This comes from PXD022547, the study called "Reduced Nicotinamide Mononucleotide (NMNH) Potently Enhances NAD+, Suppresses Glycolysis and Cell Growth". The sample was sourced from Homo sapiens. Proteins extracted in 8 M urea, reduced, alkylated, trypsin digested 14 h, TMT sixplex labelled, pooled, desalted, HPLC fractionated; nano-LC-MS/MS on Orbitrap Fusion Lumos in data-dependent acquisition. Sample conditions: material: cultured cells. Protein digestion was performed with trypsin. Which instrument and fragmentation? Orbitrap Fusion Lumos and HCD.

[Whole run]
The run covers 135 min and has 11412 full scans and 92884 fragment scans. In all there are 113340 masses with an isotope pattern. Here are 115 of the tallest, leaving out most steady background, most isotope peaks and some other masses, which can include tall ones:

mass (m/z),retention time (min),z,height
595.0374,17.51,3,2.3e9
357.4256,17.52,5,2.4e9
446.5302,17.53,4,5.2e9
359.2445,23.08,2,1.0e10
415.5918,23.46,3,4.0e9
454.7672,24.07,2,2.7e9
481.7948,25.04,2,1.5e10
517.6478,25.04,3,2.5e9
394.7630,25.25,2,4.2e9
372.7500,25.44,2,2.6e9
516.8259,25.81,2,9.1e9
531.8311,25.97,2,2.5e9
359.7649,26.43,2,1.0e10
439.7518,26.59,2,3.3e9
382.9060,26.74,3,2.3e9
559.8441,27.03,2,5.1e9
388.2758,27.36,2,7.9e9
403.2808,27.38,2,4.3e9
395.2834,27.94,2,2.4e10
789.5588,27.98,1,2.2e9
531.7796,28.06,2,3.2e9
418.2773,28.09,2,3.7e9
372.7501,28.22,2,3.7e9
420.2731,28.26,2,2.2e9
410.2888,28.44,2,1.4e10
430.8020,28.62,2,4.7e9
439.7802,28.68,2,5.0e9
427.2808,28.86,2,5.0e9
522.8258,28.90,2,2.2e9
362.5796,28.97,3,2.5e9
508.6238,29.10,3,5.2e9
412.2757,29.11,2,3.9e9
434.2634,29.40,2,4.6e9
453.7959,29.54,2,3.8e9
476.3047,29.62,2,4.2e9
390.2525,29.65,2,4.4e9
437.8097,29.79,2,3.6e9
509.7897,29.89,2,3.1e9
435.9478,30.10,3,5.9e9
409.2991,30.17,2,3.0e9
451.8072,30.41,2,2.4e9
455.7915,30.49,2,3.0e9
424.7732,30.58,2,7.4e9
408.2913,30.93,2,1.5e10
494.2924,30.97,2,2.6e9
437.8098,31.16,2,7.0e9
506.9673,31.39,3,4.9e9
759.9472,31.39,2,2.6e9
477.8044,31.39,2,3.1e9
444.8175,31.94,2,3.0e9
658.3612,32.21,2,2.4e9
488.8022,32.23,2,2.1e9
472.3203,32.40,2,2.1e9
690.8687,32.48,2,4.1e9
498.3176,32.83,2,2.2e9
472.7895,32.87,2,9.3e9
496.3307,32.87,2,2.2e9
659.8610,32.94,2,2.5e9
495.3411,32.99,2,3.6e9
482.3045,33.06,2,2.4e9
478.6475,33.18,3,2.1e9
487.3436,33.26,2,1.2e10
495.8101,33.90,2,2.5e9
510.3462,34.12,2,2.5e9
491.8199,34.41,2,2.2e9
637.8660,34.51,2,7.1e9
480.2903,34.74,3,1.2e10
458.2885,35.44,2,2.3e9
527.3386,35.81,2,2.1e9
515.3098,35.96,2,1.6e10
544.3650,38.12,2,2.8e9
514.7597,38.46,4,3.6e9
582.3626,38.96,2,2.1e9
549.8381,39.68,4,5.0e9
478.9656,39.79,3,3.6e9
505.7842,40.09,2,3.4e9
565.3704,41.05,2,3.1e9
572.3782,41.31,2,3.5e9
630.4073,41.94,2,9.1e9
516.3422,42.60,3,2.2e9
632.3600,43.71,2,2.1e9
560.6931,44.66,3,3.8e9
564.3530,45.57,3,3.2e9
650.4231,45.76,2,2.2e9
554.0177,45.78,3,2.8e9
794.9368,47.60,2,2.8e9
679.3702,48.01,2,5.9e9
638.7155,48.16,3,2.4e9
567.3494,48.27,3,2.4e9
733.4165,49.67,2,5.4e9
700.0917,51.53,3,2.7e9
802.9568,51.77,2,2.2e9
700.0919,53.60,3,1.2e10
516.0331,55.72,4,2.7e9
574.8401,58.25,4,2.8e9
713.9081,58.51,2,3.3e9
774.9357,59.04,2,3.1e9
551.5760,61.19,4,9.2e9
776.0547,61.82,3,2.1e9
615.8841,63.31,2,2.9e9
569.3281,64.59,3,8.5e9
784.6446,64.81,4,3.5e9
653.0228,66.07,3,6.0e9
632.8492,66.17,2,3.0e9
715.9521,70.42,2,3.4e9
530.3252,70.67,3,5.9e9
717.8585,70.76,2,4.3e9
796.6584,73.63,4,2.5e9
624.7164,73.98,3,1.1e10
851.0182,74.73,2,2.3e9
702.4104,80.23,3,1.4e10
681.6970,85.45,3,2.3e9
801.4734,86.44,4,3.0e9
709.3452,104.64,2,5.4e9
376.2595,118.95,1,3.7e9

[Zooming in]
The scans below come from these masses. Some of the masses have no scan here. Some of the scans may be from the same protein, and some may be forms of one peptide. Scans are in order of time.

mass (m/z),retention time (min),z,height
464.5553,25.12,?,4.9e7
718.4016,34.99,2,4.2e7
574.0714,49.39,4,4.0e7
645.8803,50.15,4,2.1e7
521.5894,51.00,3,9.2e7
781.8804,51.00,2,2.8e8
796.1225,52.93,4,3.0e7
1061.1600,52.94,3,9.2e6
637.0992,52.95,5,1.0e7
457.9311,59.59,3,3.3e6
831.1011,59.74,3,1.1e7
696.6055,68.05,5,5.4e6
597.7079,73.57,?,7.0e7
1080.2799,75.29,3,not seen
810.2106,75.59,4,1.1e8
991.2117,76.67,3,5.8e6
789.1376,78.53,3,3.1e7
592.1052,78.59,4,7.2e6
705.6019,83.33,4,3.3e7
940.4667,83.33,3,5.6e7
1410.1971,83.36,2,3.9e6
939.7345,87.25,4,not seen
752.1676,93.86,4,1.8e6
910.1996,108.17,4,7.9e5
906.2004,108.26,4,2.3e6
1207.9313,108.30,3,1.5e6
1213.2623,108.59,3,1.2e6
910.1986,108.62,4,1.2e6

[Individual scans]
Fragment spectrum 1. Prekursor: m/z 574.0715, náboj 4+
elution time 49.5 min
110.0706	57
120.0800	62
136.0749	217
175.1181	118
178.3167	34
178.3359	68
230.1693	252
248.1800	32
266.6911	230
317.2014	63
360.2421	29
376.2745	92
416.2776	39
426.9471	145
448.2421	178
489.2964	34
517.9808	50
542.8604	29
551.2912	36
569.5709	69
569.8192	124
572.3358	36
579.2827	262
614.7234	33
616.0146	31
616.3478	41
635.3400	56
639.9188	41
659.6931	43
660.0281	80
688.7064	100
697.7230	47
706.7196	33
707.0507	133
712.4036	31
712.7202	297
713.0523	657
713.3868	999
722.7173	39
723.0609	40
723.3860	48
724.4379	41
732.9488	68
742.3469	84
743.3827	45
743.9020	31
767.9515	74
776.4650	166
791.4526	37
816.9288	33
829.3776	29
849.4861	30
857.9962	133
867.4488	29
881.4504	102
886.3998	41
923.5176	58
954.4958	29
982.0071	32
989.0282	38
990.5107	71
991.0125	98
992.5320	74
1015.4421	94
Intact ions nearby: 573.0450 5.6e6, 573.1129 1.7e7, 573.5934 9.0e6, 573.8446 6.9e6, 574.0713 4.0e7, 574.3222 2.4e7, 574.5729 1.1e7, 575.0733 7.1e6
Ion assignments: 175.1181 y1 +R; 266.6911 y2²⁺ +K[+229.1629]; 639.9188 y6²⁺; 426.9471 y6³⁺; 732.9488 y8²⁺ +GE; 776.4650 y9²⁺ +S; 517.9808 y9³⁺; 857.9962 y10²⁺ +Y; 572.3358 y10³⁺; 923.5176 y11²⁺ +M; 616.0146 y11³⁺; 989.0282 y12²⁺ +M; 659.6931 y12³⁺; 317.2014 b1 +[+229.1629]-S; 448.2421 b2 +M; 579.2827 b3 +M; 742.3469 b4 +Y; 829.3776 b5 +S; 886.3998 b6 +G; 1015.4421 b7 +E; 816.9288 b10²⁺ +LK[+229.1629]F; 881.4504 b11²⁺ +E; 707.0507 b12³⁺ +K[+229.1629]; 791.4526 y4-NH3; 724.4379 y8-NH3²⁺; 767.9515 y9-NH3²⁺; 849.4861 y10-NH3²⁺; 551.2912 a3; 569.5709 precursor-H2O⁴⁺; 569.8192 precursor-NH3⁴⁺; 120.0800 imm F; 136.0749 imm Y; 230.1693 tag ion; 616.3478 y11³⁺ M+1; 660.0281 y12³⁺ M+1
Ranked matches: {"[+229.1629]-SMMYSGELK[+229.1629]FEK[+229.1629]R": "98%"}

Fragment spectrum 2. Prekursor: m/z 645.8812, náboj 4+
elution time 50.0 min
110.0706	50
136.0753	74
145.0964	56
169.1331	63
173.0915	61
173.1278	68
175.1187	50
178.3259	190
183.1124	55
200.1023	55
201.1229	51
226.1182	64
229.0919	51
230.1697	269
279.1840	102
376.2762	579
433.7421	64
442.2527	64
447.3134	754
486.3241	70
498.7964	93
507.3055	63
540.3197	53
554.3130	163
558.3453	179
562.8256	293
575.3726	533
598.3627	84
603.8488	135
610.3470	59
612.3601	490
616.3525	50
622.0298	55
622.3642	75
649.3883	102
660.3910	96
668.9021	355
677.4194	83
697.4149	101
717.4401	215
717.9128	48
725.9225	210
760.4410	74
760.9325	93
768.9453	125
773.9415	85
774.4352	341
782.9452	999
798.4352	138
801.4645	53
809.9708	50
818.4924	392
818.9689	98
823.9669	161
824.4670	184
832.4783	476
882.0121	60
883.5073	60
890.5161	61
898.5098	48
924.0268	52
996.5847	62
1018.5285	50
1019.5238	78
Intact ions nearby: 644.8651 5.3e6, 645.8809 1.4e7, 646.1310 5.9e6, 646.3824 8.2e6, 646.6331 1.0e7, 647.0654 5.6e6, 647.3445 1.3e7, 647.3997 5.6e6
Ion assignments: 376.2762 y1 +K[+229.1629]; 447.3134 y2 +A; 575.3726 y3 +Q; 717.4401 y5 +AA; 818.4924 y6 +T; 486.3241 b2 +QK[+229.1629]; 649.3883 b3 +Y; 883.5073 b5 +PH; 442.2527 b5²⁺; 996.5847 b6 +L; 498.7964 b6²⁺; 562.8256 b7²⁺ +Q; 612.3601 b8²⁺ +V; 668.9021 b9²⁺ +I; 697.4149 b10²⁺ +G; 725.9225 b11²⁺ +G; 782.9452 b12²⁺ +N; 832.4783 b13²⁺ +V; 882.0121 b14²⁺ +V; 622.0298 b15³⁺ +T; 558.3453 y3-NH3; 801.4645 y6-NH3; 433.7421 b5-NH3²⁺; 554.3130 b7-NH3²⁺; 603.8488 b8-NH3²⁺; 660.3910 b9-NH3²⁺; 773.9415 b12-H2O²⁺; 774.4352 b12-NH3²⁺; 823.9669 b13-NH3²⁺; 924.0268 b15-NH3²⁺; 145.0964 TA-CO internal; 173.0915 TA internal; 173.1278 VT-CO internal; 183.1124 VT-H2O internal; 200.1023 AQ internal; 201.1229 VT internal; 229.0919 GGN internal; 110.0706 imm H; 136.0753 imm Y; 230.1697 tag ion; 622.3642 b15³⁺ M+1; 824.4670 b13-NH3²⁺ M+1
Ranked matches: {"QK[+229.1629]YPHLQVIGGNVVTAAQAK[+229.1629]": "95%"}

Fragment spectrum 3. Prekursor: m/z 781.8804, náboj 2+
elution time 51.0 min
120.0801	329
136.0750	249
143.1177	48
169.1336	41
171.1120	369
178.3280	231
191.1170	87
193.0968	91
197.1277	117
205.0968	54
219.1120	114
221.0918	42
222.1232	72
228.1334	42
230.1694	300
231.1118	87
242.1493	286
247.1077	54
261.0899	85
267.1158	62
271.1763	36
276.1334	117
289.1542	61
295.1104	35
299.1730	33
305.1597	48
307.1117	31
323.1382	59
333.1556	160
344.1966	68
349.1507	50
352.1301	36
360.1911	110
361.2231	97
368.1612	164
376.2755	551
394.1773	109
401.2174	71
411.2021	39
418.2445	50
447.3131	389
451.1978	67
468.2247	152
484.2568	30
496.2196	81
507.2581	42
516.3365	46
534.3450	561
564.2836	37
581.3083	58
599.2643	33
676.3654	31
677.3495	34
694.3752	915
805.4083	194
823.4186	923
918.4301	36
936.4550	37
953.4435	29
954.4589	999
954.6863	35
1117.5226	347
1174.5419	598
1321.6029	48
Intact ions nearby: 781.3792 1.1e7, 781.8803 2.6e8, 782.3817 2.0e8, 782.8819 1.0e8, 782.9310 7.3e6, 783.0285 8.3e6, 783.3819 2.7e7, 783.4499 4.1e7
Ion assignments: 376.2755 y1 +K[+229.1629]; 447.3131 y2 +A; 534.3450 y3 +S; 694.3752 y4 +C[+57.0215]; 823.4186 y5 +E; 954.4589 y6 +M; 1117.5226 y7 +Y; 1174.5419 y8 +G; 1321.6029 y9 +F; 171.1120 b2 +IG; 242.1493 b3 +A; 516.3365 y3-H2O; 676.3654 y4-H2O; 677.3495 y4-NH3; 805.4083 y5-H2O; 936.4550 y6-H2O; 143.1177 a2; 191.1170 AF-CO internal; 193.0968 GY-CO internal; 205.0968 FG internal; 219.1120 AF internal; 221.0918 GY internal; 261.0899 ME internal; 267.1158 YM-CO internal; 276.1334 GAF internal; 295.1104 YM internal; 333.1556 GAFG internal; 352.1301 GYM internal; 368.1612 FGY internal; 120.0801 imm F; 136.0750 imm Y; 230.1694 tag ion
Ranked matches: {"IGAFGYMEC[+57.0215]SAK[+229.1629]": "99%"}

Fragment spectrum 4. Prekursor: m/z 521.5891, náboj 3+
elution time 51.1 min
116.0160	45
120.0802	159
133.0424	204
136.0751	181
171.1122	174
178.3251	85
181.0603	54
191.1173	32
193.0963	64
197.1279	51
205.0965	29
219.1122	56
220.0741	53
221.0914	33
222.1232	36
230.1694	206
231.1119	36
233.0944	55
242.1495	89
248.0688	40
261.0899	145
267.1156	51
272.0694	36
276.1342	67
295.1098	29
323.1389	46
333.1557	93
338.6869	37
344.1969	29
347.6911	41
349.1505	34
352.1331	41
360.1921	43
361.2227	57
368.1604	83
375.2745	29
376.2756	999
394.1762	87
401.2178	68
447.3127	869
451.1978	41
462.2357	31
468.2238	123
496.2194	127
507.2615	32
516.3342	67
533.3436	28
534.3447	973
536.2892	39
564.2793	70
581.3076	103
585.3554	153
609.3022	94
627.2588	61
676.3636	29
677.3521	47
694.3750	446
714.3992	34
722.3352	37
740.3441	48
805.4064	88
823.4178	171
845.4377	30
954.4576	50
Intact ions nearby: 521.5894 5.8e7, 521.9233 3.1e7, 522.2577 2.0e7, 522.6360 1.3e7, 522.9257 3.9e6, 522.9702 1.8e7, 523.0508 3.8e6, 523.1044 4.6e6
Same neutral mass as scan 3, in a different charge state and at about the same time. Shared peaks include that scan's b2, b3, y1, y2, y3, y4, y5 and y6.
Ion assignments: 376.2756 y1 +K[+229.1629]; 447.3127 y2 +A; 534.3447 y3 +S; 694.3750 y4 +C[+57.0215]; 347.6911 y4²⁺; 823.4178 y5 +E; 954.4576 y6 +M; 171.1122 b2 +IG; 242.1495 b3 +A; 609.3022 b6 +FGY; 740.3441 b7 +M; 516.3342 y3-H2O; 676.3636 y4-H2O; 677.3521 y4-NH3; 338.6869 y4-H2O²⁺; 805.4064 y5-H2O; 722.3352 b7-H2O; 581.3076 a6; 191.1173 AF-CO internal; 193.0963 GY-CO internal; 205.0965 FG internal; 219.1122 AF internal; 220.0741 C[+57.0215]S-CO internal; 221.0914 GY internal; 233.0944 ME-CO internal; 248.0688 C[+57.0215]S internal; 261.0899 ME internal; 267.1156 YM-CO internal; 276.1342 GAF internal; 295.1098 YM internal; 333.1557 GAFG internal; 352.1331 GYM internal; 368.1604 FGY internal; 120.0802 imm F; 133.0424 imm C(cam); 136.0751 imm Y; 230.1694 tag ion
Ranked matches: {"IGAFGYMEC[+57.0215]SAK[+229.1629]": "99%"}

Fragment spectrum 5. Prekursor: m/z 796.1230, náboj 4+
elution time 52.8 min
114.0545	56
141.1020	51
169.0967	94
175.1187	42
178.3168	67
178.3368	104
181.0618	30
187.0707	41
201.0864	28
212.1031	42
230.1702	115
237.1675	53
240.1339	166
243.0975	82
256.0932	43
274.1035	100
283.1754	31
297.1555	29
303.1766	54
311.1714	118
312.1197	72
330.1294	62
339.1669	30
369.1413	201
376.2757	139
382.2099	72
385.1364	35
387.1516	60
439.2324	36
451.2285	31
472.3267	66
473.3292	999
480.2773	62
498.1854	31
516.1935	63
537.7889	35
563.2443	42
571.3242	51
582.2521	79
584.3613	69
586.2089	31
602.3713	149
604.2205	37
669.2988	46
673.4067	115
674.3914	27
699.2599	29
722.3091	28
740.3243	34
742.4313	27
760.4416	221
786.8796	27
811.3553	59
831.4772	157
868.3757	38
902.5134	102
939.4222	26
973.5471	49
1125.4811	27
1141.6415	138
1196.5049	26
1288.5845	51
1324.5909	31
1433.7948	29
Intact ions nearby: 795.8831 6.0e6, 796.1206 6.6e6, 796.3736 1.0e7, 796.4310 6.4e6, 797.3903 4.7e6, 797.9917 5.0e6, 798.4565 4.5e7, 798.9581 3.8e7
Ion assignments: 376.2757 y1 +K[+229.1629]; 473.3292 y2 +P; 237.1675 y2²⁺; 602.3713 y3 +E; 673.4067 y4 +A; 760.4416 y5 +S; 831.4772 y6 +A; 902.5134 y7 +A; 973.5471 y8 +A; 1141.6415 y10 +PA; 571.3242 y10²⁺; 114.0545 b1 +[+42.0106]-A; 243.0975 b2 +E; 330.1294 b3 +S; 387.1516 b4 +G; 516.1935 b5 +E; 584.3613 y3-H2O; 742.4313 y5-H2O; 312.1197 b3-H2O; 369.1413 b4-H2O; 498.1854 b5-H2O; 699.2599 b8-H2O; 141.1020 AP-CO internal; 169.0967 AP internal; 187.0707 GE internal; 201.0864 AE internal; 212.1031 GGP internal; 240.1339 APA internal; 256.0932 ESG-H2O internal; 274.1035 ESG internal; 297.1555 AGAP internal; 311.1714 APAA internal; 339.1669 PPGS internal; 382.2099 PAAAA internal; 582.2521 PPGSQD internal; 230.1702 tag ion
Ranked matches: {"[+42.0106]-AESGESGGPPGSQDSAAGAEGAGAPAAAASAEPK[+229.1629]": "90%"}

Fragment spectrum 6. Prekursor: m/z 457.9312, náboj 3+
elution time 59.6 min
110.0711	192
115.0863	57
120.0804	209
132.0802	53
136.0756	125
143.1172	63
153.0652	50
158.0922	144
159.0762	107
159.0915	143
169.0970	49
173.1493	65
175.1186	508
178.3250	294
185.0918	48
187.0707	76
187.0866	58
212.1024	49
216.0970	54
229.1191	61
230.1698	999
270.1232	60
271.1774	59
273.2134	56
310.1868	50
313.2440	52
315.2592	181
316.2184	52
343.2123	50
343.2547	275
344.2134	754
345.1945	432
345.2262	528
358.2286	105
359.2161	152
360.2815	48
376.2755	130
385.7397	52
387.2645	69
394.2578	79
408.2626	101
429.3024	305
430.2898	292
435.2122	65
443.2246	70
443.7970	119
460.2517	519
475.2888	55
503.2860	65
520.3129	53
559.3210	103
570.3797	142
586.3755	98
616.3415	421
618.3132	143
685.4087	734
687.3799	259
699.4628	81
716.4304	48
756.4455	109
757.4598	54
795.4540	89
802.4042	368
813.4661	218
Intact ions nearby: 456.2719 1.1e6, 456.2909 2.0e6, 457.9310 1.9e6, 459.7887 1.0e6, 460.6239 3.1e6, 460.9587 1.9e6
Ion assignments: 175.1186 y1 +R; 345.2262 y3 +GL; 460.2517 y4 +D; 559.3210 y5 +V; 616.3415 y6 +G; 687.3799 y7 +A; 802.4042 y8 +D; 344.2134 b1 +[+229.1629]-N; 570.3797 b3 +LI; 685.4087 b4 +D; 756.4455 b5 +A; 813.4661 b6 +G; 158.0922 y1-NH3; 271.1774 y2-NH3; 443.2246 y4-NH3; 795.4540 b6-H2O; 316.2184 a1; 429.3024 a2; 159.0762 DA-CO internal; 187.0707 DA internal; 229.1191 ID internal; 230.1698 tag ion
Ranked matches: {"[+229.1629]-NLIDAGVDGLR": "99%"}

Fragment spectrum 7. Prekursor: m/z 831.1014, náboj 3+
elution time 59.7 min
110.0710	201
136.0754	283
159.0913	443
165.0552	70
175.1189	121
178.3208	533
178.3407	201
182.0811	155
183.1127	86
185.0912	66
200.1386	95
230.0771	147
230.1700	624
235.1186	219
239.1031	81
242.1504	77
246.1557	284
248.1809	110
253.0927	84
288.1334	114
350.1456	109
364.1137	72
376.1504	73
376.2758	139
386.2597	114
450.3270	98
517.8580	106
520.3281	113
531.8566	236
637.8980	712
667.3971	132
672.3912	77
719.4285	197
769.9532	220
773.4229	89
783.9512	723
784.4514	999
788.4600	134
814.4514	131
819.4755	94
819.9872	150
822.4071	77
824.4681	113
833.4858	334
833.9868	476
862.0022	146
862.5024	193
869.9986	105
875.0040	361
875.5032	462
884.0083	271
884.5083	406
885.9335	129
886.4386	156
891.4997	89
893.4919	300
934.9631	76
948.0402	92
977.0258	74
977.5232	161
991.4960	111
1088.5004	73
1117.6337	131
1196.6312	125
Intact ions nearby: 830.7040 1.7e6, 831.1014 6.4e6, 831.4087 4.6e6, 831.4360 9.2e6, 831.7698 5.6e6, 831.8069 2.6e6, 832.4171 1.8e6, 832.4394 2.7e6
Ion assignments: 182.0811 y1 +Y; 239.1031 y2 +G; 450.3270 b4²⁺; 531.8566 b5²⁺ +Y; 637.8980 b7²⁺ +PD; 719.4285 b8²⁺ +Y; 783.9512 b9²⁺ +E; 833.4858 b10²⁺ +V; 884.0083 b11²⁺ +T; 875.0040 b11-H2O²⁺; 875.5032 b11-NH3²⁺; 376.1504 YPD internal; 136.0754 imm Y; 159.0913 imm W; 230.1700 tag ion; 784.4514 b9²⁺ M+1; 833.9868 b10²⁺ M+1; 884.5083 b11²⁺ M+1
Ranked matches: {"IK[+229.1629]AK[+229.1629]YPDYEVTWANDGY": "99%"}

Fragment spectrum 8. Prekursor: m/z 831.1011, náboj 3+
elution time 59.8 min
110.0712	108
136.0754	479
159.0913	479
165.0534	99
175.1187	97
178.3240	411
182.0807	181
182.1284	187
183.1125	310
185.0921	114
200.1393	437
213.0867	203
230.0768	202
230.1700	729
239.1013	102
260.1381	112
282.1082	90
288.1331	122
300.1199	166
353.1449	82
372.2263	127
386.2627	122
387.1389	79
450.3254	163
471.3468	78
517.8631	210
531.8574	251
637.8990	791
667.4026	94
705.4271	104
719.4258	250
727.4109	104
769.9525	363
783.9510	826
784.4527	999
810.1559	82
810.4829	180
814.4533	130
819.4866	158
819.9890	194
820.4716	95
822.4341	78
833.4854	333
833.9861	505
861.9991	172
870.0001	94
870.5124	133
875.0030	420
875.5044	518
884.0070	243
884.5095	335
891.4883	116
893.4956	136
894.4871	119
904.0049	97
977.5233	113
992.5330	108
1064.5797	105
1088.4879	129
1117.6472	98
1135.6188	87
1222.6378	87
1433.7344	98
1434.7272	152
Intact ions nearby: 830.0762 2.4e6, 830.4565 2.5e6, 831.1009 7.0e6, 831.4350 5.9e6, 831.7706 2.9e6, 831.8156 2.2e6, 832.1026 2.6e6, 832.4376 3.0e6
Same precursor as scan 7 and at about the same time. The peaks in common include scan 7's b5²⁺, b7²⁺, b8²⁺, b9²⁺, b10²⁺, b11²⁺, y1 and y2.
Ion assignments: 182.0807 y1 +Y; 239.1013 y2 +G; 471.3468 b2 +IK[+229.1629]; 450.3254 b4²⁺ +AK[+229.1629]; 531.8574 b5²⁺ +Y; 637.8990 b7²⁺ +PD; 719.4258 b8²⁺ +Y; 783.9510 b9²⁺ +E; 833.4854 b10²⁺ +V; 884.0070 b11²⁺ +T; 875.0030 b11-H2O²⁺; 875.5044 b11-NH3²⁺; 136.0754 imm Y; 159.0913 imm W; 230.1700 tag ion; 784.4527 b9²⁺ M+1; 833.9861 b10²⁺ M+1; 884.5095 b11²⁺ M+1
Ranked matches: {"IK[+229.1629]AK[+229.1629]YPDYEVTWANDGY": "99%"}

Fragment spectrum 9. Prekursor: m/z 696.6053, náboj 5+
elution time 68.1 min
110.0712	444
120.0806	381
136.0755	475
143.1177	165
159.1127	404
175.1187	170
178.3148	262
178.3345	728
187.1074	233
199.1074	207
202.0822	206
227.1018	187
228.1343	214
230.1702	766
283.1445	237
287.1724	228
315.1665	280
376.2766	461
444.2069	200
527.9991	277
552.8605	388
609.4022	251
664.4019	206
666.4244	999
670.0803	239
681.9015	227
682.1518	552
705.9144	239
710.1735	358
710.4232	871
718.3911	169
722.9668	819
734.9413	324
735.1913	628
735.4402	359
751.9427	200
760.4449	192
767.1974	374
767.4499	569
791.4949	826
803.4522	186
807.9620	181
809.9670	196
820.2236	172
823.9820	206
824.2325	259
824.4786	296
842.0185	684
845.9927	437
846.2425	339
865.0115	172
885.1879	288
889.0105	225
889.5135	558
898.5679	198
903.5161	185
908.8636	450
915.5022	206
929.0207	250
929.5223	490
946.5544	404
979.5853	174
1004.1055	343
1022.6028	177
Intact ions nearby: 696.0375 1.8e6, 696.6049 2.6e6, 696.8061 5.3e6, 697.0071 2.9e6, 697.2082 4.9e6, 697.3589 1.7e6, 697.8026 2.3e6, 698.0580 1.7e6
Ion assignments: 376.2766 y1 +K[+229.1629]; 552.8605 y6²⁺; 609.4022 y7²⁺ +L; 666.4244 y8²⁺ +N; 722.9668 y9²⁺ +L; 791.4949 y10²⁺ +H; 527.9991 y10³⁺; 842.0185 y11²⁺ +T; 898.5679 y12²⁺ +L; 1004.1055 y14²⁺ +PN; 885.1879 y17³⁺ +EK[+229.1629]C[+57.0215]; 908.8636 y18³⁺ +A; 946.5544 y19³⁺ +L; 979.5853 y20³⁺ +V; 1022.6028 y21³⁺ +E; 187.1074 b2 +VS; 159.1127 a2; 202.0822 SGG internal; 228.1343 GGL internal; 315.1665 NLS internal; 110.0712 imm H; 230.1702 tag ion
Ranked matches: {"VSGGLEVLAEK[+229.1629]C[+57.0215]PNLTHLNLSGNK[+229.1629]IK[+229.1629]": "99%"}

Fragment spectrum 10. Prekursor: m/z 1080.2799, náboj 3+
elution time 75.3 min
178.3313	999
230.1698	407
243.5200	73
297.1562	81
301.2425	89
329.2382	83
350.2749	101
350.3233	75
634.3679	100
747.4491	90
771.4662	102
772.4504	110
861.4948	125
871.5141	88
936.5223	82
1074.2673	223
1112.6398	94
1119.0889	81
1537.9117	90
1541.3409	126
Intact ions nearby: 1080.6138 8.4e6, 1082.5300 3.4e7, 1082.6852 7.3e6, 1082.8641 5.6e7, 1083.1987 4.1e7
Ion assignments: 634.3679 y4; 747.4491 y5 +L; 861.4948 y6 +N; 329.2382 b1 +[+229.1629]-V; 772.4504 b6; 871.5141 b7 +V; 771.4662 b11²⁺; 1119.0889 y16-NH3²⁺; 301.2425 a1; 1074.2673 precursor-NH3³⁺; 230.1698 tag ion
Ranked matches: {"[+229.1629]-VSGGLEVLAEK[+229.1629]C[+57.0215]PNLTHLNLSGNK[+229.1629] picked at isotope +1": "90%"}

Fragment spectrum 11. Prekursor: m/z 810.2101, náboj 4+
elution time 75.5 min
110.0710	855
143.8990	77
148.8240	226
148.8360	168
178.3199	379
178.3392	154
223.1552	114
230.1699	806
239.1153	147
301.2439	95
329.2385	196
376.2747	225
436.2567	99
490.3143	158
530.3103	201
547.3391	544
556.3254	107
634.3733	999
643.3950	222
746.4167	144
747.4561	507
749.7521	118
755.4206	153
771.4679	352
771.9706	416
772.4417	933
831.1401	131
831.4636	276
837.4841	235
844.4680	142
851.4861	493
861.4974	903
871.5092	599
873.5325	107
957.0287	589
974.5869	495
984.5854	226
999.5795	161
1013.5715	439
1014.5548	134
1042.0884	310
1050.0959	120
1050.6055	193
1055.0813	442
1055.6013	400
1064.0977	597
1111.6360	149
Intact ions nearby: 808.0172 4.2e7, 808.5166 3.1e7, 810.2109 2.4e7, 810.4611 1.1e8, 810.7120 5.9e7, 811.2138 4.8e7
Ion assignments: 376.2747 y1 +K[+229.1629]; 490.3143 y2 +N; 547.3391 y3 +G; 634.3733 y4 +S; 747.4561 y5 +L; 861.4974 y6 +N; 974.5869 y7 +L; 1111.6360 y8 +H; 556.3254 y8²⁺; 329.2385 b1 +[+229.1629]-V; 530.3103 b4 +SGG; 643.3950 b5 +L; 772.4417 b6 +E; 871.5092 b7 +V; 984.5854 b8 +L; 771.4679 b11²⁺ +AEK[+229.1629]; 851.4861 b12²⁺ +C[+57.0215]; 957.0287 b14²⁺ +PN; 1013.5715 b15²⁺ +L; 1064.0977 b16²⁺ +T; 755.4206 b17³⁺ +H; 831.1401 b19³⁺ +LN; 844.4680 y6-NH3; 1055.0813 b16-H2O²⁺; 301.2439 a1; 239.1153 TH internal; 110.0710 imm H; 230.1699 tag ion; 771.9706 b11²⁺ M+1
Ranked matches: {"[+229.1629]-VSGGLEVLAEK[+229.1629]C[+57.0215]PNLTHLNLSGNK[+229.1629]": "99%"}

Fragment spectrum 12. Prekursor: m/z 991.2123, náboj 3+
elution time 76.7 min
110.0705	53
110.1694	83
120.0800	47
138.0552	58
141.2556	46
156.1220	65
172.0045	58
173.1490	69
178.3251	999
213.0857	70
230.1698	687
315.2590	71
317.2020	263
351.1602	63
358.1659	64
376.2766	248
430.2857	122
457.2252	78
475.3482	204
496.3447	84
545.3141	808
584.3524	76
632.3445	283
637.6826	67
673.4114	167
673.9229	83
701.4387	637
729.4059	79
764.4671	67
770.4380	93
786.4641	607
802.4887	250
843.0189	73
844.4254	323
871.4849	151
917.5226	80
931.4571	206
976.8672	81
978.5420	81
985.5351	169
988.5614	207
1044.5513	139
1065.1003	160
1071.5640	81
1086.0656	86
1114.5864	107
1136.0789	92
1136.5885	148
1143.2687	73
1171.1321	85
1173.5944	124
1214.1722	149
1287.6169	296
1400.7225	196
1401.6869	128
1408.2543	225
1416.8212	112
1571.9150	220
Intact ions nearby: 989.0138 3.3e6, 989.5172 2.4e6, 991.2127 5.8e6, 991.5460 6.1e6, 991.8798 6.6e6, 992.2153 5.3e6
Ion assignments: 376.2766 y1 +K[+229.1629]; 475.3482 y2 +V; 701.4387 y4 +PE; 802.4887 y5 +T; 988.5614 y6 +W; 673.4114 y7²⁺ +K[+229.1629]; 1571.9150 y9 +PE; 786.4641 y9²⁺; 843.0189 y10²⁺ +I; 1214.1722 y17²⁺; 317.2020 b1 +[+229.1629]-S; 430.2857 b2 +I; 545.3141 b3 +D; 632.3445 b4 +S; 729.4059 b5 +P; 844.4254 b6 +D; 931.4571 b7 +S; 1044.5513 b8 +L; 1173.5944 b9 +E; 1287.6169 b10 +N; 1400.7225 b11 +I; 1136.0789 b16²⁺; 985.5351 precursor-NH3³⁺; 213.0857 PD internal; 770.4380 PEK[+229.1629]W internal; 871.4849 PEK[+229.1629]WT internal; 230.1698 tag ion; 1136.5885 b16²⁺ M+1
Ranked matches: {"[+229.1629]-SIDSPDSLENIPEK[+229.1629]WTPEVK[+229.1629]": "99%"}

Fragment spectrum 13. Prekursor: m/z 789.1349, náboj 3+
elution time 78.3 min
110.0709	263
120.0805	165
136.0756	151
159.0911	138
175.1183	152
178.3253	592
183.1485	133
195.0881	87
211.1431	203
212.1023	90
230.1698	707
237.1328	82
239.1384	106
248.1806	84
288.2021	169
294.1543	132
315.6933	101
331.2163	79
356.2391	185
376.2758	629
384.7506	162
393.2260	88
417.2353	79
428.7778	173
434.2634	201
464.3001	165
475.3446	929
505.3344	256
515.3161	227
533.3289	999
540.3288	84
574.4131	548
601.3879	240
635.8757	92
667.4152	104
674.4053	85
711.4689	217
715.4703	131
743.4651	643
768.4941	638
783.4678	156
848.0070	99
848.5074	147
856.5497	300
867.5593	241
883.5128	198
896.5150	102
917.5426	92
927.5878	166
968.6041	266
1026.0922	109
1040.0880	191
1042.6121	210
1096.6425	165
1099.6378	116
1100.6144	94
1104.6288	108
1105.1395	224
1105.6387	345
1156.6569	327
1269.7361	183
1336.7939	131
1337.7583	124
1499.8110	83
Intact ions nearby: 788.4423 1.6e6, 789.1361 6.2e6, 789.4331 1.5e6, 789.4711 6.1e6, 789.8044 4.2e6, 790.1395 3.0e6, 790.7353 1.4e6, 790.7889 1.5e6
Ion assignments: 376.2758 y1 +K[+229.1629]; 475.3446 y2 +V; 574.4131 y3 +V; 711.4689 y4 +H; 356.2391 y4²⁺; 768.4941 y5 +G; 384.7506 y5²⁺; 867.5593 y6 +V; 968.6041 y7 +T; 434.2634 b2 +[+229.1629]-FG; 533.3289 b3 +V; 743.4651 b5 +PI; 856.5497 b6 +I; 927.5878 b7 +A; 1042.6121 b8 +D; 1099.6378 b9 +G; 1156.6569 b10 +G; 1269.7361 b11 +I; 540.3288 y8-NH3²⁺; 515.3161 b3-H2O; 505.3344 a3; 715.4703 a5; 783.4678 precursor-NH3³⁺; 183.1485 PI-CO internal; 195.0881 GH internal; 211.1431 PI internal; 237.1328 HV internal; 294.1543 VGH internal; 393.2260 VGHV internal; 110.0709 imm H; 120.0805 imm F; 230.1698 tag ion
Ranked matches: {"[+229.1629]-FGVPIIADGGIQTVGHVVK[+229.1629]": "99%"}

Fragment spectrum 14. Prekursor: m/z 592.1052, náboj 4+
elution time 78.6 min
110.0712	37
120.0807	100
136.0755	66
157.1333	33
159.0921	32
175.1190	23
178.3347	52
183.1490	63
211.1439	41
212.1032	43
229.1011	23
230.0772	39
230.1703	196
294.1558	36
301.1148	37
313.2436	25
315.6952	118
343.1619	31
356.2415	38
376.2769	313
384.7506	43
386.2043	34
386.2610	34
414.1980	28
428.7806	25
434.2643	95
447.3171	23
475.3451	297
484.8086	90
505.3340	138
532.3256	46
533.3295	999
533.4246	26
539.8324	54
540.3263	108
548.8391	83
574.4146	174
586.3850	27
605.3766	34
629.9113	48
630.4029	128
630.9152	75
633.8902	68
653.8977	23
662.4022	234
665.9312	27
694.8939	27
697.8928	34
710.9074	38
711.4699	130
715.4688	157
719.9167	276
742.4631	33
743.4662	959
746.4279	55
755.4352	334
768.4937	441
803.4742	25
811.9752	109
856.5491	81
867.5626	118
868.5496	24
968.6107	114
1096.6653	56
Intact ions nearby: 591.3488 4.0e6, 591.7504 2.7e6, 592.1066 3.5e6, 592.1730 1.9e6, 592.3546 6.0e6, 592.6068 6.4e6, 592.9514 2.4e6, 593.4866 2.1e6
The same neutral mass as scan 13, in a different charge state and at about the same time. Recurring here: scan 13's y2, y3, y4, y4²⁺, y5, y5²⁺, y6 and y7.
Ion assignments: 376.2769 y1 +K[+229.1629]; 475.3451 y2 +V; 574.4146 y3 +V; 711.4699 y4 +H; 356.2415 y4²⁺; 768.4937 y5 +G; 384.7506 y5²⁺; 867.5626 y6 +V; 968.6107 y7 +T; 484.8086 y7²⁺; 1096.6653 y8 +Q; 548.8391 y8²⁺; 605.3766 y9²⁺ +I; 633.8902 y10²⁺ +G; 662.4022 y11²⁺ +G; 719.9167 y12²⁺ +D; 755.4352 y13²⁺ +A; 811.9752 y14²⁺ +I; 434.2643 b2 +[+229.1629]-FG; 533.3295 b3 +V; 743.4662 b5 +PI; 856.5491 b6 +I; 539.8324 y8-H2O²⁺; 540.3263 y8-NH3²⁺; 710.9074 y12-H2O²⁺; 746.4279 y13-H2O²⁺; 505.3340 a3; 715.4688 a5; 183.1490 PI-CO internal; 211.1439 PI internal; 230.0772 DGG internal; 294.1558 VGH internal; 301.1148 ADGG internal; 343.1619 DGGI internal; 386.2043 QTVG internal; 110.0712 imm H; 120.0807 imm F; 230.1703 tag ion
Ranked matches: {"[+229.1629]-FGVPIIADGGIQTVGHVVK[+229.1629]": "99%"}

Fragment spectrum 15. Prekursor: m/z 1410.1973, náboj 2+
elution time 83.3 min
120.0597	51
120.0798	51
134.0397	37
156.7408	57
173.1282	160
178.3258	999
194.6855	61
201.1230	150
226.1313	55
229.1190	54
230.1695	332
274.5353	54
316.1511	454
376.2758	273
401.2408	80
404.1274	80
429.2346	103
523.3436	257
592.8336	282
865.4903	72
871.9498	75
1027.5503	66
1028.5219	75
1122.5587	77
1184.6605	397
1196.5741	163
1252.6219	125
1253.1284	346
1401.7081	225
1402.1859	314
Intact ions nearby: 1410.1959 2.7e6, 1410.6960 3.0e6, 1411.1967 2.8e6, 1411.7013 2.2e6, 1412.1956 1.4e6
Ion assignments: 376.2758 y1 +K[+229.1629]; 523.3436 y2 +F; 865.4903 y5 +ENV; 1184.6605 y7 +YR; 1122.5587 y16²⁺; 1252.6219 y18²⁺ +LF; 201.1230 b2 +SL; 316.1511 b3 +D; 429.2346 b4 +L; 173.1282 a2; 401.2408 a4; 229.1190 LD internal; 120.0798 imm F; 230.1695 tag ion; 1253.1284 y18²⁺ M+1
Ranked matches: {"SLDLFNC[+57.0215]EVTNLNDYRENVFK[+229.1629]": "90%"}

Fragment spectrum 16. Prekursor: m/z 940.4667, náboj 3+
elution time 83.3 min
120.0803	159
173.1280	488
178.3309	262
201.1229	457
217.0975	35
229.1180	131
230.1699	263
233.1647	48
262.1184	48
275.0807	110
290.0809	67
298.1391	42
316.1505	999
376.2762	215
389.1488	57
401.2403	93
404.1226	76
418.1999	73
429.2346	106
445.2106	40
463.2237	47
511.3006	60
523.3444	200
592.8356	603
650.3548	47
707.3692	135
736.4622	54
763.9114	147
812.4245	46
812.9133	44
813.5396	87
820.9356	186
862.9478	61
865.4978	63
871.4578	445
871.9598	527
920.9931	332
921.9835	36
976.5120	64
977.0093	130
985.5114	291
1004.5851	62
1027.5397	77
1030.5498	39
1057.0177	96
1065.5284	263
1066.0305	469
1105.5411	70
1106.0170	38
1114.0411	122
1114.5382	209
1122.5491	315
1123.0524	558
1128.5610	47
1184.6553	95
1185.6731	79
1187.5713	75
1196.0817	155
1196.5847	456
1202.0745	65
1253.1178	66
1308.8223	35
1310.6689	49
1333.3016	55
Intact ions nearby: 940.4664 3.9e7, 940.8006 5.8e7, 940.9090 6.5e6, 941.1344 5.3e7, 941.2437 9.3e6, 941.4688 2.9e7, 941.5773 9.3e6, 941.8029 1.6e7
Same neutral mass as scan 15, at another charge and at about the same time. The peaks in common include that scan's b2, b3, b4, y1, y2, y5, y7 and y16²⁺.
Ion assignments: 376.2762 y1 +K[+229.1629]; 523.3444 y2 +F; 736.4622 y4 +NV; 865.4978 y5 +E; 511.3006 y6²⁺ +R; 1184.6553 y7 +Y; 592.8356 y7²⁺; 650.3548 y8²⁺ +D; 707.3692 y9²⁺ +N; 763.9114 y10²⁺ +L; 820.9356 y11²⁺ +N; 871.4578 y12²⁺ +T; 920.9931 y13²⁺ +V; 985.5114 y14²⁺ +E; 1065.5284 y15²⁺ +C[+57.0215]; 1122.5491 y16²⁺ +N; 1196.0817 y17²⁺ +F; 201.1229 b2 +SL; 316.1505 b3 +D; 429.2346 b4 +L; 812.4245 y11-NH3²⁺; 862.9478 y12-NH3²⁺; 976.5120 y14-H2O²⁺; 1057.0177 y15-NH3²⁺; 1114.0411 y16-NH3²⁺; 1187.5713 y17-NH3²⁺; 298.1391 b3-H2O; 173.1280 a2; 401.2403 a4; 229.1180 LD internal; 262.1184 FN internal; 275.0807 NC[+57.0215] internal; 290.0809 C[+57.0215]E internal; 389.1488 C[+57.0215]EV internal; 404.1226 NC[+57.0215]E internal; 120.0803 imm F; 230.1699 tag ion; 871.9598 y12²⁺ M+1; 977.0093 y14-H2O²⁺ M+1; 1066.0305 y15²⁺ M+1; 1114.5382 y16-NH3²⁺ M+1; 1123.0524 y16²⁺ M+1
Ranked matches: {"SLDLFNC[+57.0215]EVTNLNDYRENVFK[+229.1629]": "99%"}

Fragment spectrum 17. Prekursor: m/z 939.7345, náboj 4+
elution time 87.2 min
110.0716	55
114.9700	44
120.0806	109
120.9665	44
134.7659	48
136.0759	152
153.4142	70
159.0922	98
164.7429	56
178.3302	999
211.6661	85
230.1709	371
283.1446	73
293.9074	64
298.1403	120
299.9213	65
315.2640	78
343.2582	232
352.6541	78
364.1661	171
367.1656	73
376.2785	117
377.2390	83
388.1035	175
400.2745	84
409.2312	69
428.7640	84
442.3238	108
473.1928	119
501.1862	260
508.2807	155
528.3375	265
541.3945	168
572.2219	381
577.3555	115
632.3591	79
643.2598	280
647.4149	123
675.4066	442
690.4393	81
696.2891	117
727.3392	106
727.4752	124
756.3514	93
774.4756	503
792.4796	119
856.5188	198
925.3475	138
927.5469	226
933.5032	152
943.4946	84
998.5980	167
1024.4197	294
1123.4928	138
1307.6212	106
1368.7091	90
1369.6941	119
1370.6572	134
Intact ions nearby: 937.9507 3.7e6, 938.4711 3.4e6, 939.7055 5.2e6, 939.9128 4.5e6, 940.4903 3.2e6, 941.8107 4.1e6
Ion assignments: 376.2785 y1 +K[+229.1629]; 577.3555 y3 +SN; 690.4393 y4 +L; 343.2582 b1 +[+229.1629]-L; 442.3238 b2 +V; 541.3945 b3 +V; 727.4752 b4 +W; 856.5188 b5 +E; 927.5469 b6 +A; 998.5980 b7 +A; 315.2640 a1; 110.0716 imm H; 159.0922 imm W; 230.1709 tag ion
Ranked matches: {"[+229.1629]-LVVWEAAQNGADEGTELASNTHNIAQDLSNK[+229.1629] picked at isotope +2": "85%"}

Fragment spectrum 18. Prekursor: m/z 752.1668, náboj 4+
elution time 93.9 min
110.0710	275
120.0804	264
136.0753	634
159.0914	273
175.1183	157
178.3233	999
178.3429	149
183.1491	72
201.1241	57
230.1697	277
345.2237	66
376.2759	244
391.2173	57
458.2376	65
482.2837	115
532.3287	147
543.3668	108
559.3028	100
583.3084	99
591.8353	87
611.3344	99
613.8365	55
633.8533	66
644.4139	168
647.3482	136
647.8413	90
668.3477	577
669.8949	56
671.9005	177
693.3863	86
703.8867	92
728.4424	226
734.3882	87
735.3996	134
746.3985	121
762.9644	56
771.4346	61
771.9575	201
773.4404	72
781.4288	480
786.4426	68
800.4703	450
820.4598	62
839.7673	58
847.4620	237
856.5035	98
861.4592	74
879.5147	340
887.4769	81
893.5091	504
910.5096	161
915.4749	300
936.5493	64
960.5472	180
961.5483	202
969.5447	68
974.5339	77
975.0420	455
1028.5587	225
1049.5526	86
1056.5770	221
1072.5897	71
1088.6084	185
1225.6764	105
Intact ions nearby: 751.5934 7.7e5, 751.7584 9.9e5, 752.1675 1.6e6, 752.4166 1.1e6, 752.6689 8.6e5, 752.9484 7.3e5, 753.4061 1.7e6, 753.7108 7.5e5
Ion assignments: 175.1183 y1 +R; 345.2237 y3 +LG; 482.2837 y4 +H; 668.3477 y6 +GE; 781.4288 y7 +L; 391.2173 y7²⁺; 543.3668 b3 +[+229.1629]-SLL; 644.4139 b4 +T; 856.5035 b6 +PD; 671.9005 b8²⁺ +K[+229.1629]E; 728.4424 b9²⁺ +I; 771.9575 b10²⁺ +S; 800.4703 b11²⁺ +G; 893.5091 b12²⁺ +W; 975.0420 b13²⁺ +Y; 1056.5770 b14²⁺ +Y; 201.1241 IS internal; 110.0710 imm H; 136.0753 imm Y; 159.0914 imm W; 230.1697 tag ion
Ranked matches: {"[+229.1629]-SLLTPDK[+229.1629]EISGWYYLLGEHLGR": "99%"}

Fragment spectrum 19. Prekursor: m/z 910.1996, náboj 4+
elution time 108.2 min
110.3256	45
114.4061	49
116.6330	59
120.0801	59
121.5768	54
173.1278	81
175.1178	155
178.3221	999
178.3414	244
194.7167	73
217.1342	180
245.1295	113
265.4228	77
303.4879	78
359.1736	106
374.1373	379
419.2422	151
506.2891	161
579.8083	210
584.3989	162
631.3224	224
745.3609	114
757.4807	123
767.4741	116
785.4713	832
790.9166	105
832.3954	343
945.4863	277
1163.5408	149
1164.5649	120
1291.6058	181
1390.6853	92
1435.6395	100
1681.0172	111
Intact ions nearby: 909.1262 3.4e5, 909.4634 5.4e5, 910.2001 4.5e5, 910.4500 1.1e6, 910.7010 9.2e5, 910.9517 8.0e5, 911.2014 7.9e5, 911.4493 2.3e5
Ion assignments: 175.1178 y1 +R; 419.2422 y3 +LM; 631.3224 y5 +PD; 745.3609 y6 +N; 832.3954 y7 +S; 945.4863 y8 +L; 1163.5408 y10 +SM; 1291.6058 y11 +Q; 1390.6853 y12 +V; 584.3989 b3 +[+229.1629]-QLL; 785.4713 b5 +SN; 767.4741 b5-H2O; 217.1342 IM-CO internal; 245.1295 IM internal; 359.1736 MVQ internal; 374.1373 PEM[+15.9949] internal; 120.0801 imm F
Ranked matches: {"[+229.1629]-QLLSNPEM[+15.9949]MVQIMENPFVQSMLSNPDLMR": "65%", "[+229.1629]-QLLSNPEMM[+15.9949]VQIMENPFVQSMLSNPDLMR": "15%", "[+229.1629]-QLLSNPEMMVQIM[+15.9949]ENPFVQSMLSNPDLMR": "10%"}
These differ only in where the modification sits.

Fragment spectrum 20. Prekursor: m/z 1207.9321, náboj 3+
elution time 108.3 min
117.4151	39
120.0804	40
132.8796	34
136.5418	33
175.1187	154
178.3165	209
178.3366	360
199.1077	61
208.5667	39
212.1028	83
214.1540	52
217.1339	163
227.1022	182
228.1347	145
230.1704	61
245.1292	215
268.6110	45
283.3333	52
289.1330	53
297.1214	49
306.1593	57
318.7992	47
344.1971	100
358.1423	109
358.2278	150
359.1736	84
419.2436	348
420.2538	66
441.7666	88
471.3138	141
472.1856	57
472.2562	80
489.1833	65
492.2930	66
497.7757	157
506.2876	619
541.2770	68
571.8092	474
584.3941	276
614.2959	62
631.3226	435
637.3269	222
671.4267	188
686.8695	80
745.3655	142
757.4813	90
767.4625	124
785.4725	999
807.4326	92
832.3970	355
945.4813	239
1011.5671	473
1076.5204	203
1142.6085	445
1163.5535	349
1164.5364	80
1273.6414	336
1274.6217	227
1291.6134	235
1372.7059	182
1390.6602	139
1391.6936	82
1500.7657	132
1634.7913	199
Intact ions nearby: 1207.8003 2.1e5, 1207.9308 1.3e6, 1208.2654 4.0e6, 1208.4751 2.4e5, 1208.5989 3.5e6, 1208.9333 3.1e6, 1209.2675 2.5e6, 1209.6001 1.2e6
Ion assignments: 175.1187 y1 +R; 306.1593 y2 +M; 419.2436 y3 +L; 631.3226 y5 +PD; 745.3655 y6 +N; 832.3970 y7 +S; 945.4813 y8 +L; 1076.5204 y9 +M; 1163.5535 y10 +S; 1291.6134 y11 +Q; 1634.7913 y14 +PFV; 358.2278 b1 +[+229.1629]-Q; 471.3138 b2 +L; 584.3941 b3 +L; 671.4267 b4 +S; 785.4725 b5 +N; 1011.5671 b7 +PE; 1142.6085 b8 +M; 1273.6414 b9 +M; 1372.7059 b10 +V; 1500.7657 b11 +Q; 289.1330 y2-NH3; 614.2959 y5-NH3; 767.4625 b5-H2O; 757.4813 a5; 199.1077 PE-CO internal; 212.1028 NP internal; 227.1022 PE internal; 228.1347 VQ internal; 245.1292 IM internal; 344.1971 PFV internal; 358.1423 PEM internal; 359.1736 MVQ internal; 472.1856 NPEM internal; 472.2562 MVQI internal; 489.1833 PEMM internal; 120.0804 imm F; 230.1704 tag ion
Ranked matches: {"[+229.1629]-QLLSNPEMMVQIMENPFVQSMLSNPDLMR": "99%"}

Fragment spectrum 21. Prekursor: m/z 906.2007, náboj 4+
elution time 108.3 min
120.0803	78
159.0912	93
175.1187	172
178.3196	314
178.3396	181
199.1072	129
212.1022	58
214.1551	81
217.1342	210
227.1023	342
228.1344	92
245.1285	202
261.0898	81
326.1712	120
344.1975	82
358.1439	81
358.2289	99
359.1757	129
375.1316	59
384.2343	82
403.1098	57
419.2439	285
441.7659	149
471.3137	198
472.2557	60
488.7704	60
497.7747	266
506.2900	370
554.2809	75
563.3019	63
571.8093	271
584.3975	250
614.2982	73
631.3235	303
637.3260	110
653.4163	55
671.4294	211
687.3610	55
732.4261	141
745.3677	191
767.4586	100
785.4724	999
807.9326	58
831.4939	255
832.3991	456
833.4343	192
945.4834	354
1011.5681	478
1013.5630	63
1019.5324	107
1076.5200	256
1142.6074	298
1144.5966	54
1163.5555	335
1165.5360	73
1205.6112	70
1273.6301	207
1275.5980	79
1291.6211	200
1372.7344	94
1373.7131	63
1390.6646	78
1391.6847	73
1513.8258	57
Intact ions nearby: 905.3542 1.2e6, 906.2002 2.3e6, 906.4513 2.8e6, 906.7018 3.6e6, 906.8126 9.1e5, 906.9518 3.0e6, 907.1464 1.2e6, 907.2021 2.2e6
Same neutral mass as scan 20, at another charge and at about the same time. Recurring here: scan 20's y3, y5, y6, y7, y8, y9, y10 and y11.
Ion assignments: 175.1187 y1 +R; 419.2439 y3 +LM; 631.3235 y5 +PD; 745.3677 y6 +N; 832.3991 y7 +S; 945.4834 y8 +L; 1076.5200 y9 +M; 1163.5555 y10 +S; 1291.6211 y11 +Q; 358.2289 b1 +[+229.1629]-Q; 471.3137 b2 +L; 584.3975 b3 +L; 671.4294 b4 +S; 785.4724 b5 +N; 1011.5681 b7 +PE; 1142.6074 b8 +M; 614.2982 y5-NH3; 653.4163 b4-H2O; 767.4586 b5-H2O; 199.1072 PE-CO internal; 212.1022 NP internal; 217.1342 PF-CO internal; 227.1023 PE internal; 228.1344 VQ internal; 245.1285 PF internal; 261.0898 EM internal; 326.1712 PDL internal; 344.1975 PFV internal; 358.1439 PEM internal; 359.1757 MVQ internal; 375.1316 MEN internal; 472.2557 MVQI internal; 120.0803 imm F
Ranked matches: {"[+229.1629]-QLLSNPEMMVQIMENPFVQSMLSNPDLMR": "99%"}

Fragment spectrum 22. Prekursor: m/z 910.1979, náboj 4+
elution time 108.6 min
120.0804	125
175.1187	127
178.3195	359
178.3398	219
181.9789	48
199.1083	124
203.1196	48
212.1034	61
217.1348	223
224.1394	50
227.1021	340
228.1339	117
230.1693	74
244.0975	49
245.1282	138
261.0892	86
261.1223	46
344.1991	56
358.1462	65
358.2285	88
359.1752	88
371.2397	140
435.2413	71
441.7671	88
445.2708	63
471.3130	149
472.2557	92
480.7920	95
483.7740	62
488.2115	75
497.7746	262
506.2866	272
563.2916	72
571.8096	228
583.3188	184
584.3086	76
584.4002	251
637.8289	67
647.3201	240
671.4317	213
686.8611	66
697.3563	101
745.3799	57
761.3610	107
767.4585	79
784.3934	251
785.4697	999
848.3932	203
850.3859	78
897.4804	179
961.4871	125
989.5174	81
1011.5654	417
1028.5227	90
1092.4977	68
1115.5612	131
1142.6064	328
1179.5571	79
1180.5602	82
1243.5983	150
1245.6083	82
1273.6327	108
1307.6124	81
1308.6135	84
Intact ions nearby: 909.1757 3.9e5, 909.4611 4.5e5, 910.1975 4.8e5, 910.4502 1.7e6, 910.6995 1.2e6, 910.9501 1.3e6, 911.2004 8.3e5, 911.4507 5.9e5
Against scan 20, this peptide measures about 15.99 Da heavier. Shared peaks include that scan's b2, b3, b4, b5, b7, b8, b9 and y1. Shifted by that mass: that scan's y3 to 435.2413, y5 to 647.3201, y6 to 761.3610, y7 to 848.3932, y8 to 961.4871.
Ion assignments: 175.1187 y1 +R; 435.2413 y3 +LM[+15.9949]; 647.3201 y5 +PD; 761.3610 y6 +N; 848.3932 y7 +S; 961.4871 y8 +L; 1092.4977 y9 +M; 1179.5571 y10 +S; 1307.6124 y11 +Q; 358.2285 b1 +[+229.1629]-Q; 471.3130 b2 +L; 584.4002 b3 +L; 671.4317 b4 +S; 785.4697 b5 +N; 1011.5654 b7 +PE; 1142.6064 b8 +M; 1273.6327 b9 +M; 371.2397 y3-CH4SO; 583.3188 y5-CH4SO; 784.3934 y7-CH4SO; 897.4804 y8-CH4SO; 1028.5227 y9-CH4SO; 767.4585 b5-H2O; 199.1083 PE-CO internal; 212.1034 NP internal; 217.1348 PF-CO internal; 227.1021 PE internal; 228.1339 VQ internal; 245.1282 PF internal; 261.0892 EM internal; 344.1991 PFV internal; 358.1462 PEM internal; 359.1752 MVQ internal; 472.2557 MVQI internal; 488.2115 ENPF internal; 120.0804 imm F; 230.1693 tag ion; 1180.5602 y10 M+1; 1308.6135 y11 M+1
Ranked matches: {"[+229.1629]-QLLSNPEMMVQIMENPFVQSMLSNPDLM[+15.9949]R": "99%"}

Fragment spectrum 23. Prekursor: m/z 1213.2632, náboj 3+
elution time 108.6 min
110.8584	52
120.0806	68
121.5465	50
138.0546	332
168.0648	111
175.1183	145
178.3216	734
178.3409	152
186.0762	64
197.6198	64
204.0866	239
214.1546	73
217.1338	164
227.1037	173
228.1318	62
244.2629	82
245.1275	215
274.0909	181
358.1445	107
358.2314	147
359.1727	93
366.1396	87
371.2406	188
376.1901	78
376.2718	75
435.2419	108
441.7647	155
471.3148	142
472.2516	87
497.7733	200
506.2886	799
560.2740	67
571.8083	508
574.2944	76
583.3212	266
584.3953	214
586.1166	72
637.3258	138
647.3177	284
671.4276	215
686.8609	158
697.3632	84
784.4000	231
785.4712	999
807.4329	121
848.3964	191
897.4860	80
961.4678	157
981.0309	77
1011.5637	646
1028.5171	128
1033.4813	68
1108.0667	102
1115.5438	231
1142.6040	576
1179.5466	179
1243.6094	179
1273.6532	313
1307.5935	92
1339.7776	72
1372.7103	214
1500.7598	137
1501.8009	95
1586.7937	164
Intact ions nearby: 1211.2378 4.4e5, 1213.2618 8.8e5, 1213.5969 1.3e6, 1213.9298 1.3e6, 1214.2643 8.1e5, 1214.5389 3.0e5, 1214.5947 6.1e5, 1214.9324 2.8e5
Same neutral mass as scan 22, in a different charge state and at about the same time. The peaks in common include that scan's b9, y1, y3, y5, y7, y8, y10 and y11.
Ion assignments: 175.1183 y1 +R; 435.2419 y3 +LM[+15.9949]; 647.3177 y5 +PD; 848.3964 y7 +SN; 961.4678 y8 +L; 1179.5466 y10 +SM; 1307.5935 y11 +Q; 358.2314 b1 +[+229.1629]-Q; 471.3148 b2 +L; 584.3953 b3 +L; 671.4276 b4 +S; 785.4712 b5 +N; 1011.5637 b7 +PE; 1142.6040 b8 +M; 1273.6532 b9 +M; 1372.7103 b10 +V; 1500.7598 b11 +Q; 371.2406 y3-CH4SO; 583.3212 y5-CH4SO; 697.3632 y6-CH4SO; 1028.5171 y9-CH4SO; 1115.5438 y10-CH4SO; 1243.6094 y11-CH4SO; 1586.7937 y14-CH4SO; 358.1445 PEM internal; 359.1727 MVQ internal; 472.2516 PFVQ internal; 120.0806 imm F
Ranked matches: {"[+229.1629]-QLLSNPEMMVQIMENPFVQSMLSNPDLM[+15.9949]R": "99%"}

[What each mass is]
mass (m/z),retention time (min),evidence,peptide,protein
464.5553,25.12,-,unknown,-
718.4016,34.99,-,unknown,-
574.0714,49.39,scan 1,[+229.1629]-SMMYSGELK[+229.1629]FEK[+229.1629]R,IMPDH1
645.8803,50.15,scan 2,QK[+229.1629]YPHLQVIGGNVVTAAQAK[+229.1629],IMPDH1
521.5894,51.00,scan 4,IGAFGYMEC[+57.0215]SAK[+229.1629],RHOA
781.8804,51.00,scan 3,IGAFGYMEC[+57.0215]SAK[+229.1629],RHOA
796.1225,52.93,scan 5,[+42.0106]-AESGESGGPPGSQDSAAGAEGAGAPAAAASAEPK[+229.1629],UBQLN1
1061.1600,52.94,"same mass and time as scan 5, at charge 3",[+42.0106]-AESGESGGPPGSQDSAAGAEGAGAPAAAASAEPK[+229.1629],UBQLN1
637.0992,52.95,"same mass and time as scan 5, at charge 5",[+42.0106]-AESGESGGPPGSQDSAAGAEGAGAPAAAASAEPK[+229.1629],UBQLN1
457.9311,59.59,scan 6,[+229.1629]-NLIDAGVDGLR,IMPDH1
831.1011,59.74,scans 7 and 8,IK[+229.1629]AK[+229.1629]YPDYEVTWANDGY,PHPT1
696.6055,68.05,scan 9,VSGGLEVLAEK[+229.1629]C[+57.0215]PNLTHLNLSGNK[+229.1629]IK[+229.1629],ANP32A
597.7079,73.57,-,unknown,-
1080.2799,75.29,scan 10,[+229.1629]-VSGGLEVLAEK[+229.1629]C[+57.0215]PNLTHLNLSGNK[+229.1629] picked at isotope +1,ANP32A
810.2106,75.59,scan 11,[+229.1629]-VSGGLEVLAEK[+229.1629]C[+57.0215]PNLTHLNLSGNK[+229.1629],ANP32A
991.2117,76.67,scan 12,[+229.1629]-SIDSPDSLENIPEK[+229.1629]WTPEVK[+229.1629],RHOA (or a close relative)
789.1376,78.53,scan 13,[+229.1629]-FGVPIIADGGIQTVGHVVK[+229.1629],IMPDH1
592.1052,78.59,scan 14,[+229.1629]-FGVPIIADGGIQTVGHVVK[+229.1629],IMPDH1
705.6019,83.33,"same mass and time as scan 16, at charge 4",SLDLFNC[+57.0215]EVTNLNDYRENVFK[+229.1629],ANP32A
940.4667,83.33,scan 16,SLDLFNC[+57.0215]EVTNLNDYRENVFK[+229.1629],ANP32A
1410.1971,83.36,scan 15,SLDLFNC[+57.0215]EVTNLNDYRENVFK[+229.1629],ANP32A
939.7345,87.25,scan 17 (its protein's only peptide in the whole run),[+229.1629]-LVVWEAAQNGADEGTELASNTHNIAQDLSNK[+229.1629] picked at isotope +2,UBAP2 (rests on one peptide)
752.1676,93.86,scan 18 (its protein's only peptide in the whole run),[+229.1629]-SLLTPDK[+229.1629]EISGWYYLLGEHLGR,RGS3 (rests on one peptide)
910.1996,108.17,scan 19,[+229.1629]-QLLSNPEM[+15.9949]MVQIMENPFVQSMLSNPDLMR (site uncertain),UBQLN1
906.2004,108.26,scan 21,[+229.1629]-QLLSNPEMMVQIMENPFVQSMLSNPDLMR,UBQLN1
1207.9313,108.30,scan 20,[+229.1629]-QLLSNPEMMVQIMENPFVQSMLSNPDLMR,UBQLN1
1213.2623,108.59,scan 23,[+229.1629]-QLLSNPEMMVQIMENPFVQSMLSNPDLM[+15.9949]R,UBQLN1
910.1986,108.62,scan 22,[+229.1629]-QLLSNPEMMVQIMENPFVQSMLSNPDLM[+15.9949]R,UBQLN1

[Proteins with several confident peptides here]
- Scans 1, 2, 6, 13 and 14: 4 peptides of Inosine-5'-monophosphate dehydrogenase 1 (IMPDH1, P20839). These scans cover residues 292-322, 357-375 and 481-493 of its 514 residues.
- Scans 3, 4 and 12: 2 peptides of Transforming protein RhoA (RHOA, P61586). These scans cover residues 85-104 and 151-162 of its 193 residues. 1 of the peptides could also come from a close relative.
- Scans 5, 19, 20, 21, 22 and 23: 2 peptides of Ubiquilin-1 (UBQLN1, Q9UMX0). These scans cover residues 2-35 and 178-206 of its 589 residues.
- Scans 9, 10, 11, 15 and 16: 3 peptides of Acidic leucine-rich nuclear phosphoprotein 32 family member A (ANP32A, P39687). These scans cover residues 76-101 and 117-137 of its 249 residues.